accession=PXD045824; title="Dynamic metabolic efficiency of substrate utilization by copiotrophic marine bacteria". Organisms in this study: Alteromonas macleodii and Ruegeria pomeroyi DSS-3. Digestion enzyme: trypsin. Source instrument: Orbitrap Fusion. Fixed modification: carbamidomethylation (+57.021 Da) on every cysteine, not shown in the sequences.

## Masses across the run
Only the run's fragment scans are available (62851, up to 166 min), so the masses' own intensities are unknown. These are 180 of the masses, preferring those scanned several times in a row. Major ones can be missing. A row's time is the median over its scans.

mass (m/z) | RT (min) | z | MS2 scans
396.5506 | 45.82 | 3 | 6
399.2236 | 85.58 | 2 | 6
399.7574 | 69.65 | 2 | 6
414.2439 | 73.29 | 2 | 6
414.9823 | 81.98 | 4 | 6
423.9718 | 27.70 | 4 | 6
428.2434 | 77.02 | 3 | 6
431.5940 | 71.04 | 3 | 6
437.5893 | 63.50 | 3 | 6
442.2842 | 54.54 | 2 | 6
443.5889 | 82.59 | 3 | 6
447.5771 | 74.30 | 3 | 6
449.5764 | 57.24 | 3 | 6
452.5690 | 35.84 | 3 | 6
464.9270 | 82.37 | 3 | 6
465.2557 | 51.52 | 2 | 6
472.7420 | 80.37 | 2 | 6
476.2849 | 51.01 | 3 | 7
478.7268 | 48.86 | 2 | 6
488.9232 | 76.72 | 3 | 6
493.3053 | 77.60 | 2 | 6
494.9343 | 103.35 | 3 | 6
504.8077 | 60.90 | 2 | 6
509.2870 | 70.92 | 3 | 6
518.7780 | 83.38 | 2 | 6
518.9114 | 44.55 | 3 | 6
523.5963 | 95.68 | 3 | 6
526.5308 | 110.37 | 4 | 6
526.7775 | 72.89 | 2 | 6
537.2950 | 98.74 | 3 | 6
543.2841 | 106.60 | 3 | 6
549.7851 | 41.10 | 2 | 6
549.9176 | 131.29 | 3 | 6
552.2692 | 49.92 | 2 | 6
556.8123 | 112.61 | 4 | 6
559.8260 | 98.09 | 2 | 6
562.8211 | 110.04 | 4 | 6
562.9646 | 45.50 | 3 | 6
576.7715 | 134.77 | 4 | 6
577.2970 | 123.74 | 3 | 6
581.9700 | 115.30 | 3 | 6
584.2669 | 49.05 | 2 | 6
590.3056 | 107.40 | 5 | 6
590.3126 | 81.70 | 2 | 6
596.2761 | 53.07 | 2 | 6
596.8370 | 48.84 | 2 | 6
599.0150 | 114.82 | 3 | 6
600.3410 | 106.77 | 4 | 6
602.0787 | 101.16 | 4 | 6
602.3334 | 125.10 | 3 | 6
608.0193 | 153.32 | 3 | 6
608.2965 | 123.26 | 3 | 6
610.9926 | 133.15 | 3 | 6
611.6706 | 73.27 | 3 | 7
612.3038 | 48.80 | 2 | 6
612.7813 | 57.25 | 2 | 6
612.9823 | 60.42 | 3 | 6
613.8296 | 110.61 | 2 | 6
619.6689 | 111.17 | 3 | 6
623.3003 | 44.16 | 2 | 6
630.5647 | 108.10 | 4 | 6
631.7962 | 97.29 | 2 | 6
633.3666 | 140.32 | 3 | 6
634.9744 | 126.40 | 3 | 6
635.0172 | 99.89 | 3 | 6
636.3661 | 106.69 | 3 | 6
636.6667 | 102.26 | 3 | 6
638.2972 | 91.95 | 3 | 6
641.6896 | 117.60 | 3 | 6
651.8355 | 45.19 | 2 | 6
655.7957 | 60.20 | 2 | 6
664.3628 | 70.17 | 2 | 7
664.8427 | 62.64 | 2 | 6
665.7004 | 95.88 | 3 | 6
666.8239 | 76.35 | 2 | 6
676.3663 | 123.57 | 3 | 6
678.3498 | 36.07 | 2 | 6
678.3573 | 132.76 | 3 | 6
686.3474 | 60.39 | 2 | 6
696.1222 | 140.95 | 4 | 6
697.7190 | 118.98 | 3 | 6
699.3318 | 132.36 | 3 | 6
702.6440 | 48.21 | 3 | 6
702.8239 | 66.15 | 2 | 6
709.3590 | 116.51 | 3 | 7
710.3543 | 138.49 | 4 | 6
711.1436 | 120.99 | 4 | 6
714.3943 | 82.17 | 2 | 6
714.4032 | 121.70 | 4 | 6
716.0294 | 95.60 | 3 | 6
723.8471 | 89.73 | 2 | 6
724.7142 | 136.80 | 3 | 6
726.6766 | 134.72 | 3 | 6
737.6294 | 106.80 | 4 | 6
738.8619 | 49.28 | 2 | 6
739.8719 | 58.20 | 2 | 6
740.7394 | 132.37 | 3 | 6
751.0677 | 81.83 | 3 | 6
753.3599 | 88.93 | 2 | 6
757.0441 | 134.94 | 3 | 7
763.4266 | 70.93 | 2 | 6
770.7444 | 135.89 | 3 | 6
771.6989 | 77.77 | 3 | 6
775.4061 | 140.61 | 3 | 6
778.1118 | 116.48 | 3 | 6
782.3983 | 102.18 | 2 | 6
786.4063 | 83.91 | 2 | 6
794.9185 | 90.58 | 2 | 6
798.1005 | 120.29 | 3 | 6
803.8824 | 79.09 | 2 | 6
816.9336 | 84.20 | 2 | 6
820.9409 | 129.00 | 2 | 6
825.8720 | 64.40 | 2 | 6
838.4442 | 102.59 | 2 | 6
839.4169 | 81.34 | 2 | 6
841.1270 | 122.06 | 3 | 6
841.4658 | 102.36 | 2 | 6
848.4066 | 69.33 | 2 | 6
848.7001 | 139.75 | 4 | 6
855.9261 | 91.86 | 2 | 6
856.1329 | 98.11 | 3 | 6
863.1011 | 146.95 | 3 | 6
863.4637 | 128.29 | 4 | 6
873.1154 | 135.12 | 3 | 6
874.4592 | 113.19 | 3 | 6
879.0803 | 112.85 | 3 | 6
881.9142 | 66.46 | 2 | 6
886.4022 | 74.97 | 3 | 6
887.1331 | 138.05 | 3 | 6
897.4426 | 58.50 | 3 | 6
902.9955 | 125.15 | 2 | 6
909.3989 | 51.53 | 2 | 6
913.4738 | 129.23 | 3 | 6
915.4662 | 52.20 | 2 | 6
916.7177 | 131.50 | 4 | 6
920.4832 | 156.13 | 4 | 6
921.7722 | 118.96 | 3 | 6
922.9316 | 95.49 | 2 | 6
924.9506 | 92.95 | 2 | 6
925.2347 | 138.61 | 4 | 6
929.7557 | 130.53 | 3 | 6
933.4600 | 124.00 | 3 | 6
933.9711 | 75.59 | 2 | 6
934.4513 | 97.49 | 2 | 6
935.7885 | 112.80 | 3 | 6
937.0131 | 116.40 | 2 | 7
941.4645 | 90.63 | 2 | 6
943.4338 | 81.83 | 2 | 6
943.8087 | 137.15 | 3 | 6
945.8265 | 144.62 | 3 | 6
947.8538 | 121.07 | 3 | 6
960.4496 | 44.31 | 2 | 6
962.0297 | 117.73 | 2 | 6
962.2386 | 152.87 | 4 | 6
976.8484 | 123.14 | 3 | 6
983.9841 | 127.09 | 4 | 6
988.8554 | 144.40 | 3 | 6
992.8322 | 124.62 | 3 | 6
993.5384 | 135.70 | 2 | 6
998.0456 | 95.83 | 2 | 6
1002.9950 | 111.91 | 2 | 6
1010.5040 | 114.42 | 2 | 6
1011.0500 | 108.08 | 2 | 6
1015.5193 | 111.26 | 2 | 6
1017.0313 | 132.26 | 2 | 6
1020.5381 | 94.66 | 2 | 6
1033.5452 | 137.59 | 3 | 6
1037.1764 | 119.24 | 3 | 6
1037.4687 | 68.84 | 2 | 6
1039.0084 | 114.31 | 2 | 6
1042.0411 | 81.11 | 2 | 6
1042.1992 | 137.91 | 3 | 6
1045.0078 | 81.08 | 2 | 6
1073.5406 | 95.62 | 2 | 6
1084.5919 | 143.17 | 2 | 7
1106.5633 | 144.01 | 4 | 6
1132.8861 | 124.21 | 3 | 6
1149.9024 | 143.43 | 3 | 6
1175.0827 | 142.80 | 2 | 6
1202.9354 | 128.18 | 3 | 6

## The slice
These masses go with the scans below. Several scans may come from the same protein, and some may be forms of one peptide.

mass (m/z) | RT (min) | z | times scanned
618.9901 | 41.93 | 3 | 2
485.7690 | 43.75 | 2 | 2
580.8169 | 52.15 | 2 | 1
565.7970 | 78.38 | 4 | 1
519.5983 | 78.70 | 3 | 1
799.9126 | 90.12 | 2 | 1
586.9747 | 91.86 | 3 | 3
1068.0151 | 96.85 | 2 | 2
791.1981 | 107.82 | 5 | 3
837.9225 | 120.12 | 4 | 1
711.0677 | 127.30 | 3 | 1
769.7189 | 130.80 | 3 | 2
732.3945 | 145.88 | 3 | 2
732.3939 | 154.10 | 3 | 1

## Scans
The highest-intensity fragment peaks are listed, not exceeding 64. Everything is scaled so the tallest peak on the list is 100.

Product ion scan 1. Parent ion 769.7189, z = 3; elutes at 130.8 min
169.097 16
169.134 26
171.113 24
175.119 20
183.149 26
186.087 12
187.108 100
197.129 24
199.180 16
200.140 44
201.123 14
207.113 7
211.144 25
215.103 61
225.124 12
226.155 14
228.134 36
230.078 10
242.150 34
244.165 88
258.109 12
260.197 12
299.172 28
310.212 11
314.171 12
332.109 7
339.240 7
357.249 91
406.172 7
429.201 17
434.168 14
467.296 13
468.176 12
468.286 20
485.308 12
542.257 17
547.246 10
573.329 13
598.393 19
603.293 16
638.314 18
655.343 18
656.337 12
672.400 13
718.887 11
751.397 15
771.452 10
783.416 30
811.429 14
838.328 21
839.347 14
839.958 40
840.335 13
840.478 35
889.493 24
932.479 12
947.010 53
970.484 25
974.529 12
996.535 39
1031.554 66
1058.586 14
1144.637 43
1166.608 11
Interpretation: no peptide assigned

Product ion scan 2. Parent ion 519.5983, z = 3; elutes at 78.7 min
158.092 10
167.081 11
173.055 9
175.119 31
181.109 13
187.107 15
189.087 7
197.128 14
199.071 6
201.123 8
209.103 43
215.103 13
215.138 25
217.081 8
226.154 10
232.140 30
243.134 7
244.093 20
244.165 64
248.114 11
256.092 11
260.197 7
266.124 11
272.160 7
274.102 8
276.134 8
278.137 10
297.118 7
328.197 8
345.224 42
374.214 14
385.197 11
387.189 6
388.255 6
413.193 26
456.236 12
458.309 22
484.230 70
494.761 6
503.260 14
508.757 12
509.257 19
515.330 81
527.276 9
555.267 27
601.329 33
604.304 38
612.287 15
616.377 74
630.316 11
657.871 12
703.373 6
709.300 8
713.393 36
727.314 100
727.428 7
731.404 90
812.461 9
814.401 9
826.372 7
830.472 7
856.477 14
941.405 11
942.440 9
Interpretation: HAGFAAGDVDTGLIGR
P(correct): 99%
Source protein: Methylcrotonyl-CoA carboxylase, alpha subunit (mccA, Q5LPR0)
Peak annotations:
158.092 10 y_1-17
167.081 11 ?
173.055 9 int. GD
175.119 31 y_1
181.109 13 a_2
187.107 15 int. DV-28
189.087 7 int. DT-28
197.128 14 ?
199.071 6 int. DT-18
201.123 8 ?
209.103 43 b_2
215.103 13 int. DV
215.138 25 ?
217.081 8 int. DT
226.154 10 ?
232.140 30 y_2
243.134 7 ?
244.093 20 int. AGD
244.165 64 ?
248.114 11 b_3-18
256.092 11 int. DTG-18
260.197 7 ?
266.124 11 b_3
272.160 7 int. TGL
274.102 8 int. DTG
276.134 8 int. AGF
278.137 10 b_6^2
297.118 7 ?
328.197 8 y_3-17
345.224 42 y_3
374.214 14 ?
385.197 11 a_4
387.189 6 int. DTGL
388.255 6 ?
413.193 26 b_4
456.236 12 a_5
458.309 22 y_4
484.230 70 b_5
494.761 6 ?
503.260 14 ?
508.757 12 ?
509.257 19 ?
515.330 81 y_5
527.276 9 a_6
555.267 27 b_6
601.329 33 ?
604.304 38 ?
612.287 15 b_7
616.377 74 y_6
630.316 11 ?
657.871 12 ?
703.373 6 ?
709.300 8 b_8-18
713.393 36 y_7-18
727.314 100 b_8
727.428 7 ?
731.404 90 y_7
812.461 9 y_8-18
814.401 9 ?
826.372 7 ?
830.472 7 y_8
856.477 14 ?
941.405 11 b_10
942.440 9 ?

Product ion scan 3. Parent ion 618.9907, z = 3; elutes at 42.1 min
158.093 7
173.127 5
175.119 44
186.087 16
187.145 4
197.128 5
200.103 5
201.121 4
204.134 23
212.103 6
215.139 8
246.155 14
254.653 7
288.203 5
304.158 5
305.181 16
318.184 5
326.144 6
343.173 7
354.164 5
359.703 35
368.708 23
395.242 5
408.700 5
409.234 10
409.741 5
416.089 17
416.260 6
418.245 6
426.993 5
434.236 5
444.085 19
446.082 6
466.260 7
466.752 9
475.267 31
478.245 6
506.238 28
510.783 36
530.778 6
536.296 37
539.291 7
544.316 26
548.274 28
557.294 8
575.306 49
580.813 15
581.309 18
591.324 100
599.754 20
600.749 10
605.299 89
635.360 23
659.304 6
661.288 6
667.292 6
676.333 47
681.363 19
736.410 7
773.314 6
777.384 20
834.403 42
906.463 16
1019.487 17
Interpretation: unidentified
Seems to contain ions of: IREHVTVNAGTAGGGGTTR (3+), giving 175.119 y_1 | 434.236 y_4 | 536.296 b_4 | 548.274 y_6 | 605.299 y_7 | 635.360 b_5 | 676.333 y_8 | 736.410 b_6 | 777.384 y_9 | 834.403 y_10 | 1019.487 y_12

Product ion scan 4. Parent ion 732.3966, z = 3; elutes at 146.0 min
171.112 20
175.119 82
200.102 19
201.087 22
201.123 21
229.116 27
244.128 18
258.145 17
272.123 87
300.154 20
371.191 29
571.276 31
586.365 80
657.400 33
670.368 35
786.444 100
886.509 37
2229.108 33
Interpretation: DGVVAEVLAEAGAQVEAGAALVR
P(correct): 90%
Source protein: Methylcrotonyl-CoA carboxylase, alpha subunit (mccA, Q5LPR0)
Peak annotations:
171.112 20 int. VA
175.119 82 y_1
200.102 19 int. AQ
201.087 22 int. AE
201.123 21 int. EV-28
229.116 27 int. EV
244.128 18 a_3
258.145 17 ?
272.123 87 b_3
300.154 20 int. VAE
371.191 29 b_4
571.276 31 b_6
586.365 80 y_6
657.400 33 y_7
670.368 35 ?
786.444 100 y_8
886.509 37 ?
2229.108 33 ?

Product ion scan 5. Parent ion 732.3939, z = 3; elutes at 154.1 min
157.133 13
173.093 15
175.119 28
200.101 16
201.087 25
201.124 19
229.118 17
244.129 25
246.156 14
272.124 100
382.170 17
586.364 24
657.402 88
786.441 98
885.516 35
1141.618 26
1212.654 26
The same precursor as scan 4, but 8 min later. The peaks in common include that scan's b_3, y_1, y_6, y_7 and y_8.
Interpretation: DGVVAEVLAEAGAQVEAGAALVR
P(correct): 90%
Source protein: Methylcrotonyl-CoA carboxylase, alpha subunit (mccA, Q5LPR0)
Peak annotations:
157.133 13 ?
173.093 15 int. AE-28
175.119 28 y_1
200.101 16 int. AQ
201.087 25 int. AE
201.124 19 int. EV-28
229.118 17 int. EV
244.129 25 a_3
246.156 14 ?
272.124 100 b_3
382.170 17 ?
586.364 24 y_6
657.402 88 y_7
786.441 98 y_8
885.516 35 y_9
1141.618 26 y_12
1212.654 26 y_13

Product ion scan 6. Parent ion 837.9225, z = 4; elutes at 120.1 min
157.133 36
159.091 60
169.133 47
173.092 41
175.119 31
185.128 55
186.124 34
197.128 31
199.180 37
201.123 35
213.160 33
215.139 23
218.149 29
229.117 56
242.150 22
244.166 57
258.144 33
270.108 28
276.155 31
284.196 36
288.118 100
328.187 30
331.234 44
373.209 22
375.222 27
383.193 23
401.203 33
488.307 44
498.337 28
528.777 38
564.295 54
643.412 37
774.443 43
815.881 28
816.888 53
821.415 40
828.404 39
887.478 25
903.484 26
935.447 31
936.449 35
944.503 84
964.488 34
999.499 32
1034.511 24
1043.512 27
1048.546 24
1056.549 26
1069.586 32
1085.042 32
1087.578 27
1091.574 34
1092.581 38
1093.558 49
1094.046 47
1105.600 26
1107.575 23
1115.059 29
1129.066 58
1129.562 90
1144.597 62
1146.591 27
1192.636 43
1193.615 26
Interpretation: LVERPQDFAAALDSAR[+0.9840]GEASTAFGNDAVLVEK
P(correct): 25%
Not ruled out: LVERPQDFAAALDSARGEASTAFGNDAVLVEK with an M+1 precursor - 10%
Source protein: Methylcrotonyl-CoA carboxylase, alpha subunit (mccA, Q5LPR0), if the peptide is right
Peak annotations (top candidate):
157.133 36 ?
159.091 60 ?
169.133 47 ?
173.092 41 ?
175.119 31 ?
185.128 55 ?
186.124 34 ?
197.128 31 ?
199.180 37 ?
201.123 35 ?
213.160 33 b_2
215.139 23 ?
218.149 29 ?
229.117 56 ?
242.150 22 ?
244.166 57 ?
258.144 33 y_2-18
270.108 28 int. EAS-18
276.155 31 y_2
284.196 36 int. AVL
288.118 100 int. EAS
328.187 30 ?
331.234 44 ?
373.209 22 ?
375.222 27 y_3
383.193 23 ?
401.203 33 ?
488.307 44 y_4
498.337 28 ?
528.777 38 b_9^2
564.295 54 b_10^2
643.412 37 ?
774.443 43 ?
815.881 28 ?
816.888 53 ?
821.415 40 ?
828.404 39 ?
887.478 25 y_8
903.484 26 ?
935.447 31 ?
936.449 35 ?
944.503 84 y_9
964.488 34 b_18^2
999.499 32 ?
1034.511 24 b_20-18^2
1043.512 27 b_20^2
1048.546 24 ?
1056.549 26 b_9
1069.586 32 ?
1085.042 32 b_21-18^2
1087.578 27 ?
1091.574 34 y_10
1092.581 38 y_10 isotope
1093.558 49 ?
1094.046 47 b_21^2
1105.600 26 ?
1107.575 23 ?
1115.059 29 ?
1129.066 58 ?
1129.562 90 b_22^2
1144.597 62 y_11-18
1146.591 27 ?
1192.636 43 ?
1193.615 26 ?

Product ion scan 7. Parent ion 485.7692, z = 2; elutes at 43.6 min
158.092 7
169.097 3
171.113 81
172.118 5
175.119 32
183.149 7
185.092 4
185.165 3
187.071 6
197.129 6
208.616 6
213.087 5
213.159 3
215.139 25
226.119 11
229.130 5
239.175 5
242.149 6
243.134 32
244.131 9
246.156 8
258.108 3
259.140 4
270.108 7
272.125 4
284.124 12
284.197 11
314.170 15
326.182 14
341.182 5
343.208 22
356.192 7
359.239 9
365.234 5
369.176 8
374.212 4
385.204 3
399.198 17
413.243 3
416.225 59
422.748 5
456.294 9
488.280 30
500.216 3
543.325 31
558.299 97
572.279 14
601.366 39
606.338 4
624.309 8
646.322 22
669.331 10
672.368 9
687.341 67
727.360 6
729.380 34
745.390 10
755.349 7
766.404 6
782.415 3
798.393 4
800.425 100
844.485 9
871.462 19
Interpretation: VAAGESLPAR
P(correct): 99%
Source protein: Methylcrotonyl-CoA carboxylase, alpha subunit (mccA, Q5LPR0)
Peak annotations:
158.092 7 y_1-17
169.097 3 ?
171.113 81 b_2
172.118 5 b_2 isotope
175.119 32 y_1
183.149 7 ?
185.092 4 ?
185.165 3 ?
187.071 6 ?
197.129 6 ?
208.616 6 ?
213.087 5 ?
213.159 3 ?
215.139 25 ?
226.119 11 ?
229.130 5 y_2-17
239.175 5 ?
242.149 6 b_3
243.134 32 ?
244.131 9 ?
246.156 8 y_2
258.108 3 int. AGE
259.140 4 ?
270.108 7 ?
272.125 4 ?
284.124 12 ?
284.197 11 ?
314.170 15 ?
326.182 14 y_3-17
341.182 5 ?
343.208 22 y_3
356.192 7 y_7-18^2
359.239 9 ?
365.234 5 ?
369.176 8 ?
374.212 4 ?
385.204 3 ?
399.198 17 ?
413.243 3 ?
416.225 59 ?
422.748 5 ?
456.294 9 y_4
488.280 30 ?
500.216 3 ?
543.325 31 y_5
558.299 97 ?
572.279 14 ?
601.366 39 ?
606.338 4 ?
624.309 8 ?
646.322 22 ?
669.331 10 ?
672.368 9 y_6
687.341 67 ?
727.360 6 ?
729.380 34 ?
745.390 10 ?
755.349 7 ?
766.404 6 ?
782.415 3 y_8-18
798.393 4 ?
800.425 100 y_8
844.485 9 ?
871.462 19 y_9
Probable second peptide in the scan: AVLEAAPSGR (2+), giving 284.197 b_3 | 416.225 y_4 | 558.299 y_6 | 687.341 y_7

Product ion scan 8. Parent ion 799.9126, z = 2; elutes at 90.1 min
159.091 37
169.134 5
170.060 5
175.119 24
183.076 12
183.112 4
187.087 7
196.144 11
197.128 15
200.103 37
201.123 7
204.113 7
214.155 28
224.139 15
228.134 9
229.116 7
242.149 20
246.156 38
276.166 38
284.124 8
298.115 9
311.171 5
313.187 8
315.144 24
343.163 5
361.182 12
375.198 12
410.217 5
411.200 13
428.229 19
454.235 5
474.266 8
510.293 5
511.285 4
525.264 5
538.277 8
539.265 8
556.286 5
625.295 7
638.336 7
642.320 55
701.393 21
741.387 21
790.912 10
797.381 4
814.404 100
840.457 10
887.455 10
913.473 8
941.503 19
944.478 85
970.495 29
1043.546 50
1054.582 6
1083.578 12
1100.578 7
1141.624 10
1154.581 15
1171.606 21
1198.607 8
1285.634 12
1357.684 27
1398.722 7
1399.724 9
Interpretation: QLWQVGADQVVAER
P(correct): 90%
Source protein: Methylcrotonyl-CoA carboxylase, alpha subunit (mccA, Q5LPR0)
Peak annotations:
159.091 37 imm(W)
169.134 5 ?
170.060 5 ?
175.119 24 y_1
183.076 12 ?
183.112 4 ?
187.087 7 ?
196.144 11 ?
197.128 15 ?
200.103 37 ?
201.123 7 ?
204.113 7 ?
214.155 28 a_2
224.139 15 b_2-18
228.134 9 int. QV
229.116 7 ?
242.149 20 b_2
246.156 38 ?
276.166 38 ?
284.124 8 ?
298.115 9 ?
311.171 5 ?
313.187 8 ?
315.144 24 int. WQ
343.163 5 int. DQV
361.182 12 ?
375.198 12 y_3
410.217 5 b_3-18
411.200 13 b_3-17
428.229 19 b_3
454.235 5 ?
474.266 8 y_4
510.293 5 ?
511.285 4 ?
525.264 5 ?
538.277 8 b_4-18
539.265 8 b_4-17
556.286 5 b_4
625.295 7 ?
638.336 7 ?
642.320 55 ?
701.393 21 y_6
741.387 21 ?
790.912 10 precursor-18^2
797.381 4 ?
814.404 100 ?
840.457 10 ?
887.455 10 y_8
913.473 8 ?
941.503 19 ?
944.478 85 y_9
970.495 29 ?
1043.546 50 y_10
1054.582 6 ?
1083.578 12 ?
1100.578 7 ?
1141.624 10 ?
1154.581 15 y_11-17
1171.606 21 y_11
1198.607 8 ?
1285.634 12 ?
1357.684 27 y_12
1398.722 7 ?
1399.724 9 ?
Probable second peptide in the scan: LDVQSLTVVPPGDTR (2+), giving 229.116 b_2 | 276.166 y_2 | 642.320 y_6 | 741.387 y_7 | 840.457 y_8 | 941.503 y_9 | 1054.582 y_10 | 1141.624 y_11

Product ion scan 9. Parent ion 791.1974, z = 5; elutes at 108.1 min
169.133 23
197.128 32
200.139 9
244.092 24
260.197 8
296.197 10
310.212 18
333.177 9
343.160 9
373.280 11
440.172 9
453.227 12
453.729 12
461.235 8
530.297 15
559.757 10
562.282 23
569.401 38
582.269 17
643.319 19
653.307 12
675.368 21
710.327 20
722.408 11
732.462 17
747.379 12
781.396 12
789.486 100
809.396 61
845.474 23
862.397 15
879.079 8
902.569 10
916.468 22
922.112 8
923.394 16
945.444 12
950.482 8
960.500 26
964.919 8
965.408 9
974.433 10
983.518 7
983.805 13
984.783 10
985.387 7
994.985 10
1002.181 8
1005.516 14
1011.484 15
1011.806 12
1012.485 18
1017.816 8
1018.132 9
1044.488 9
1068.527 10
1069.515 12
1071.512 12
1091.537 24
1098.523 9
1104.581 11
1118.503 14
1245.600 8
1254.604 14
Interpretation: ALMHEAGVPVVPGYHGDNQDPEHLAGAADTIGYPVLIK
P(correct): 90%
Source protein: Methylcrotonyl-CoA carboxylase, alpha subunit (mccA, Q5LPR0)
Peak annotations:
169.133 23 ?
197.128 32 ?
200.139 9 ?
244.092 24 ?
260.197 8 y_2
296.197 10 int. VPV
310.212 18 int. PVL
333.177 9 ?
343.160 9 ?
373.280 11 y_3
440.172 9 ?
453.227 12 b_4
453.729 12 b_9^2
461.235 8 ?
530.297 15 ?
559.757 10 ?
562.282 23 ?
569.401 38 y_5
582.269 17 b_5
643.319 19 ?
653.307 12 b_6
675.368 21 ?
710.327 20 b_7
722.408 11 ?
732.462 17 y_6
747.379 12 ?
781.396 12 a_8
789.486 100 y_7
809.396 61 b_8
845.474 23 ?
862.397 15 ?
879.079 8 b_25^3
902.569 10 y_8
916.468 22 ?
922.112 8 ?
923.394 16 ?
945.444 12 b_28^3
950.482 8 ?
960.500 26 ?
964.919 8 ?
965.408 9 ?
974.433 10 ?
983.518 7 ?
983.805 13 ?
984.783 10 ?
985.387 7 ?
994.985 10 ?
1002.181 8 ?
1005.516 14 b_10
1011.484 15 ?
1011.806 12 ?
1012.485 18 ?
1017.816 8 ?
1018.132 9 ?
1044.488 9 b_20^2
1068.527 10 ?
1069.515 12 ?
1071.512 12 ?
1091.537 24 ?
1098.523 9 ?
1104.581 11 b_11
1118.503 14 ?
1245.600 8 ?
1254.604 14 ?
Probable second peptide in the scan: DQVKDFEQQYMDGLITQGEK (3+), giving 244.092 b_2 | 333.177 y_3 | 343.160 b_3 | 461.235 y_4 | 562.282 y_5 | 675.368 y_6 | 845.474 y_8 | 862.397 b_7 | 960.500 y_9 | 1091.537 y_10 | 1118.503 b_9 | 1254.604 y_11

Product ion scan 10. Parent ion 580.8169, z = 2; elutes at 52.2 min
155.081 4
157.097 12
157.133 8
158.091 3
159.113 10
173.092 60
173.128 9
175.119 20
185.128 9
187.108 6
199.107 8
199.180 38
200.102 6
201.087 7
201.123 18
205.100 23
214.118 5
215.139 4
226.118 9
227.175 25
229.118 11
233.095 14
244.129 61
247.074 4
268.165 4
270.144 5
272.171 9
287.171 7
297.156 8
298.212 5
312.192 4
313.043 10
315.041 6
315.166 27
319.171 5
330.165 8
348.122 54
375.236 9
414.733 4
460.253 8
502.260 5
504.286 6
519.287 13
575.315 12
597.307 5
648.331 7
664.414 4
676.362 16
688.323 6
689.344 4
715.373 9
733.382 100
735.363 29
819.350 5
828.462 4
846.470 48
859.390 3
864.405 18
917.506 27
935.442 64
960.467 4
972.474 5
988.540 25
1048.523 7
Interpretation: TAAALGTAETVR
P(correct): 99%
Source protein: Oxidoreductase, short chain dehydrogenase/reductase family (SPO2413, Q5LQS5)
Peak annotations:
155.081 4 b_2-18
157.097 12 ?
157.133 8 int. AL-28
158.091 3 y_1-17
159.113 10 ?
173.092 60 b_2
173.128 9 int. TV-28
175.119 20 y_1
185.128 9 int. AL
187.108 6 ?
199.107 8 ?
199.180 38 ?
200.102 6 ?
201.087 7 int. AE
201.123 18 int. TV
205.100 23 ?
214.118 5 int. AAA
215.139 4 ?
226.118 9 b_3-18
227.175 25 ?
229.118 11 ?
233.095 14 ?
244.129 61 b_3
247.074 4 ?
268.165 4 ?
270.144 5 ?
272.171 9 ?
287.171 7 a_4
297.156 8 b_4-18
298.212 5 ?
312.192 4 ?
313.043 10 ?
315.041 6 ?
315.166 27 b_4
319.171 5 ?
330.165 8 int. ETV
348.122 54 ?
375.236 9 y_3
414.733 4 y_8-18^2
460.253 8 ?
502.260 5 ?
504.286 6 ?
519.287 13 ?
575.315 12 y_5
597.307 5 ?
648.331 7 ?
664.414 4 ?
676.362 16 y_6
688.323 6 ?
689.344 4 ?
715.373 9 y_7-18
733.382 100 y_7
735.363 29 ?
819.350 5 ?
828.462 4 y_8-18
846.470 48 y_8
859.390 3 ?
864.405 18 ?
917.506 27 y_9
935.442 64 ?
960.467 4 ?
972.474 5 ?
988.540 25 y_10
1048.523 7 ?
Probable second peptide in the scan: LLAESETVSGR (2+), giving 227.175 b_2 | 298.212 b_3 | 319.171 y_3 | 519.287 y_5 | 648.331 y_6 | 735.363 y_7 | 864.405 y_8 | 935.442 y_9 | 1048.523 y_10

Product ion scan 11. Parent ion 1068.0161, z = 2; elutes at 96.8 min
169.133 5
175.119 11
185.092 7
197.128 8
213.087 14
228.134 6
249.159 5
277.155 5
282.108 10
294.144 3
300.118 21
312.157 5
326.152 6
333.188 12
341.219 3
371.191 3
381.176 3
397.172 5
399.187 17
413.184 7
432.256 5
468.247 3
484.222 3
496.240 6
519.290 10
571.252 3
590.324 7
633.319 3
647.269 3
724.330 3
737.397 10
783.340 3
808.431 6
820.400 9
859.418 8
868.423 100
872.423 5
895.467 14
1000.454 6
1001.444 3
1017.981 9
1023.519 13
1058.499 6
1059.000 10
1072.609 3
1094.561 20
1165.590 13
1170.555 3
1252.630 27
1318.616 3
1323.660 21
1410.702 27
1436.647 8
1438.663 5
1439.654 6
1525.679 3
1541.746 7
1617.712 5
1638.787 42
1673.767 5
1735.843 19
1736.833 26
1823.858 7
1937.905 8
Interpretation: none found
Seems to contain ions of: VPDSPPMSASAAQSAFASVSAR (2+), giving 175.119 y_1 | 197.128 b_2 | 312.157 b_3 | 333.188 y_3 | 399.187 b_4 | 432.256 y_4 | 496.240 b_5 | 519.290 y_5 | 590.324 y_6 | 724.330 b_7 | 737.397 y_7 | 808.431 y_8 | 895.467 y_9 | 1023.519 y_10 | 1094.561 y_11 | 1165.590 y_12 | 1252.630 y_13 | 1323.660 y_14 | 1410.702 y_15 | 1541.746 y_16 | 1638.787 y_17 | 1735.843 y_18 | 1937.905 y_20

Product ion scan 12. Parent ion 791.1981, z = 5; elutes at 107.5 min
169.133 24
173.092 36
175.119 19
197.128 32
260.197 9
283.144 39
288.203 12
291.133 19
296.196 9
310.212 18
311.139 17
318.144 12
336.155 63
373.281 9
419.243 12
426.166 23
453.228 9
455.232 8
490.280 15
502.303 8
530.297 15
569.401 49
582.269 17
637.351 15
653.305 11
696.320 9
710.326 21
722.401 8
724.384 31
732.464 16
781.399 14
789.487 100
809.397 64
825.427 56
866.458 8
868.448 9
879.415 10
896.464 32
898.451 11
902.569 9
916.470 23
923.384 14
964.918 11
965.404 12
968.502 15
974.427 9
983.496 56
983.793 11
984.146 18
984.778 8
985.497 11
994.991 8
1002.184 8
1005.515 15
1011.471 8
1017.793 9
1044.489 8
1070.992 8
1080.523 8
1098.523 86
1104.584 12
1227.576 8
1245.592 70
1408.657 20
Same precursor as scan 9. Shared peaks include scan 9's b_11, b_20^2, y_2, y_3, y_5, y_6, y_7 and y_8.
Interpretation: ALMHEAGVPVVPGYHGDNQDPEHLAGAADTIGYPVLIK
P(correct): 90%
Source protein: Methylcrotonyl-CoA carboxylase, alpha subunit (mccA, Q5LPR0)
Peak annotations:
169.133 24 ?
173.092 36 ?
175.119 19 ?
197.128 32 ?
260.197 9 y_2
283.144 39 ?
288.203 12 ?
291.133 19 ?
296.196 9 int. VPV
310.212 18 int. PVL
311.139 17 ?
318.144 12 int. PGY
336.155 63 ?
373.281 9 y_3
419.243 12 ?
426.166 23 ?
453.228 9 b_4
455.232 8 ?
490.280 15 ?
502.303 8 ?
530.297 15 ?
569.401 49 y_5
582.269 17 b_5
637.351 15 ?
653.305 11 b_6
696.320 9 ?
710.326 21 b_7
722.401 8 ?
724.384 31 ?
732.464 16 y_6
781.399 14 a_8
789.487 100 y_7
809.397 64 b_8
825.427 56 ?
866.458 8 ?
868.448 9 ?
879.415 10 ?
896.464 32 ?
898.451 11 ?
902.569 9 y_8
916.470 23 ?
923.384 14 ?
964.918 11 ?
965.404 12 ?
968.502 15 ?
974.427 9 ?
983.496 56 ?
983.793 11 b_29^3
984.146 18 ?
984.778 8 ?
985.497 11 ?
994.991 8 ?
1002.184 8 ?
1005.515 15 b_10
1011.471 8 ?
1017.793 9 ?
1044.489 8 b_20^2
1070.992 8 ?
1080.523 8 ?
1098.523 86 ?
1104.584 12 b_11
1227.576 8 ?
1245.592 70 ?
1408.657 20 b_28-18^2

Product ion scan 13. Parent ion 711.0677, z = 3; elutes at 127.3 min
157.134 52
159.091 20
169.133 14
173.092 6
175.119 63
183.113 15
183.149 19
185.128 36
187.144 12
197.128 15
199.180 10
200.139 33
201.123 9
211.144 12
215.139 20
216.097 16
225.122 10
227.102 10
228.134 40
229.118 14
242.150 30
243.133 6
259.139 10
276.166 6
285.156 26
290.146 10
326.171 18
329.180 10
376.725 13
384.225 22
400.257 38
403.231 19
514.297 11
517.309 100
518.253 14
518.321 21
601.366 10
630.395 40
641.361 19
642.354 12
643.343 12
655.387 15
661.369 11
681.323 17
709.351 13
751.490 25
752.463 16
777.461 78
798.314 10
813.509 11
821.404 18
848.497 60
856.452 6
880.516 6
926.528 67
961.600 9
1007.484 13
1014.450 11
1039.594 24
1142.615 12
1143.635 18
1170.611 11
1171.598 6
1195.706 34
Interpretation: ALAGTQVGGTVTNLAFLGALTR
P(correct): 90%
Source protein: Methylcrotonyl-CoA carboxylase, alpha subunit (mccA, Q5LPR0)
Peak annotations:
157.134 52 a_2
159.091 20 ?
169.133 14 ?
173.092 6 ?
175.119 63 y_1
183.113 15 ?
183.149 19 ?
185.128 36 b_2
187.144 12 ?
197.128 15 ?
199.180 10 ?
200.139 33 ?
201.123 9 ?
211.144 12 ?
215.139 20 ?
216.097 16 int. GGT
225.122 10 ?
227.102 10 ?
228.134 40 ?
229.118 14 ?
242.150 30 int. LAG
243.133 6 ?
259.139 10 y_2-17
276.166 6 y_2
285.156 26 int. QVG
290.146 10 ?
326.171 18 ?
329.180 10 int. TQV
376.725 13 ?
384.225 22 ?
400.257 38 ?
403.231 19 ?
514.297 11 ?
517.309 100 y_5
518.253 14 ?
518.321 21 ?
601.366 10 ?
630.395 40 y_6
641.361 19 b_7
642.354 12 ?
643.343 12 ?
655.387 15 ?
661.369 11 ?
681.323 17 ?
709.351 13 ?
751.490 25 ?
752.463 16 ?
777.461 78 y_7
798.314 10 ?
813.509 11 ?
821.404 18 ?
848.497 60 y_8
856.452 6 b_10
880.516 6 ?
926.528 67 ?
961.600 9 ?
1007.484 13 ?
1014.450 11 ?
1039.594 24 ?
1142.615 12 a_13
1143.635 18 ?
1170.611 11 b_13
1171.598 6 ?
1195.706 34 ?

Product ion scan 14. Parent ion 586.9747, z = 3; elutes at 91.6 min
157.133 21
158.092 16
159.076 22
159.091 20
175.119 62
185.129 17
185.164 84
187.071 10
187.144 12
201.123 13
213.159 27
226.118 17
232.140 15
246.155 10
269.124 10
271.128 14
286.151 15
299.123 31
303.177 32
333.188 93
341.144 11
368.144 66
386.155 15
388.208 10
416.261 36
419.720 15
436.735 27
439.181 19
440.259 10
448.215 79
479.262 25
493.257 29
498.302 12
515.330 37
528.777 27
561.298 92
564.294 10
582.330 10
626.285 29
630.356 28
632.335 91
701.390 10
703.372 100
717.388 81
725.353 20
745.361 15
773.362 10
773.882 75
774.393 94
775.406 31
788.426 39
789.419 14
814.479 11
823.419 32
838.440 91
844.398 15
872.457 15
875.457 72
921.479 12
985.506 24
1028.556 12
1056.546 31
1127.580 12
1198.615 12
Interpretation: LVERPQDFAAALDSAR
P(correct): 99%
Source protein: Methylcrotonyl-CoA carboxylase, alpha subunit (mccA, Q5LPR0)
Peak annotations:
157.133 21 int. AL-28
158.092 16 y_1-17
159.076 22 int. SA
159.091 20 ?
175.119 62 y_1
185.129 17 int. AL
185.164 84 a_2
187.071 10 ?
187.144 12 ?
201.123 13 ?
213.159 27 b_2
226.118 17 int. PQ
232.140 15 ?
246.155 10 y_2
269.124 10 ?
271.128 14 ?
286.151 15 int. ER
299.123 31 ?
303.177 32 ?
333.188 93 y_3
341.144 11 int. PQD
368.144 66 ?
386.155 15 ?
388.208 10 ?
416.261 36 ?
419.720 15 b_7^2
436.735 27 ?
439.181 19 ?
440.259 10 ?
448.215 79 y_4
479.262 25 ?
493.257 29 b_8^2
498.302 12 b_4
515.330 37 ?
528.777 27 b_9^2
561.298 92 y_5
564.294 10 b_10^2
582.330 10 ?
626.285 29 ?
630.356 28 ?
632.335 91 y_6
701.390 10 ?
703.372 100 y_7
717.388 81 ?
725.353 20 ?
745.361 15 ?
773.362 10 ?
773.882 75 y_14^2
774.393 94 ?
775.406 31 ?
788.426 39 ?
789.419 14 ?
814.479 11 ?
823.419 32 y_15^2
838.440 91 b_7
844.398 15 ?
872.457 15 ?
875.457 72 ?
921.479 12 y_9
985.506 24 b_8
1028.556 12 a_9
1056.546 31 b_9
1127.580 12 b_10
1198.615 12 b_11

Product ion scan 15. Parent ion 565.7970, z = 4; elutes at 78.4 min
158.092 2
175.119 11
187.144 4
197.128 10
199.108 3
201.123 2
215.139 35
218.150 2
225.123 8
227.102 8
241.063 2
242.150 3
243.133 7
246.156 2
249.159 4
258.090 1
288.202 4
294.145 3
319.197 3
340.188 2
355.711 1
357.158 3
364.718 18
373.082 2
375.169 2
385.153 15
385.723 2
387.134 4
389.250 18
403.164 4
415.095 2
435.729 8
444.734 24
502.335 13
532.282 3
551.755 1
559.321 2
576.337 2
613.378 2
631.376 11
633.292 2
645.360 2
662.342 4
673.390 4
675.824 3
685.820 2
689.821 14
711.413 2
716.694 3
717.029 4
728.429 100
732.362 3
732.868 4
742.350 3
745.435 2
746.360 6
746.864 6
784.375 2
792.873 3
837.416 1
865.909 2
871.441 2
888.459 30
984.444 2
Interpretation: unassigned
Seems to contain ions of: EICPEITLR (2+), giving 175.119 y_1 | 243.133 b_2 | 288.202 y_2 | 389.250 y_3 | 403.164 b_3 | 502.335 y_4 | 631.376 y_5 | 728.429 y_6 | 888.459 y_7

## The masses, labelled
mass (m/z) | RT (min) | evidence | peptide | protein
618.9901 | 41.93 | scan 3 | unknown | -
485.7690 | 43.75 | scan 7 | VAAGESLPAR | mccA
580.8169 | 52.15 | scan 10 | TAAALGTAETVR | Oxidoreductase, short chain dehydrogenase/reductase family (Q5LQS5)
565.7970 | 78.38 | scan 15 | unknown | -
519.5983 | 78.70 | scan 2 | HAGFAAGDVDTGLIGR | mccA
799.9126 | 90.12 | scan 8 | QLWQVGADQVVAER | mccA
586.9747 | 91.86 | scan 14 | LVERPQDFAAALDSAR | mccA
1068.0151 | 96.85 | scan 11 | unknown | -
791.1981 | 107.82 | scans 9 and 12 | ALMHEAGVPVVPGYHGDNQDPEHLAGAADTIGYPVLIK | mccA
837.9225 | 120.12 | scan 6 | LVERPQDFAAALDSAR[+0.9840]GEASTAFGNDAVLVEK (only a guess) | mccA, if the peptide is right
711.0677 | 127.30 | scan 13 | ALAGTQVGGTVTNLAFLGALTR | mccA
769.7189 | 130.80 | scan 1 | unknown | -
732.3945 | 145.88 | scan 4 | DGVVAEVLAEAGAQVEAGAALVR | mccA
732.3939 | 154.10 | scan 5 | DGVVAEVLAEAGAQVEAGAALVR | mccA

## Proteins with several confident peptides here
- Scans 2, 4, 5, 7, 8, 9, 12, 13 and 14: 7 peptides of Methylcrotonyl-CoA carboxylase, alpha subunit (mccA, Q5LPR0). These scans cover residues 121-158, 170-185, 319-328, 408-445, 511-524 and 617-639 of its 645 residues. Scan 6 may belong here too.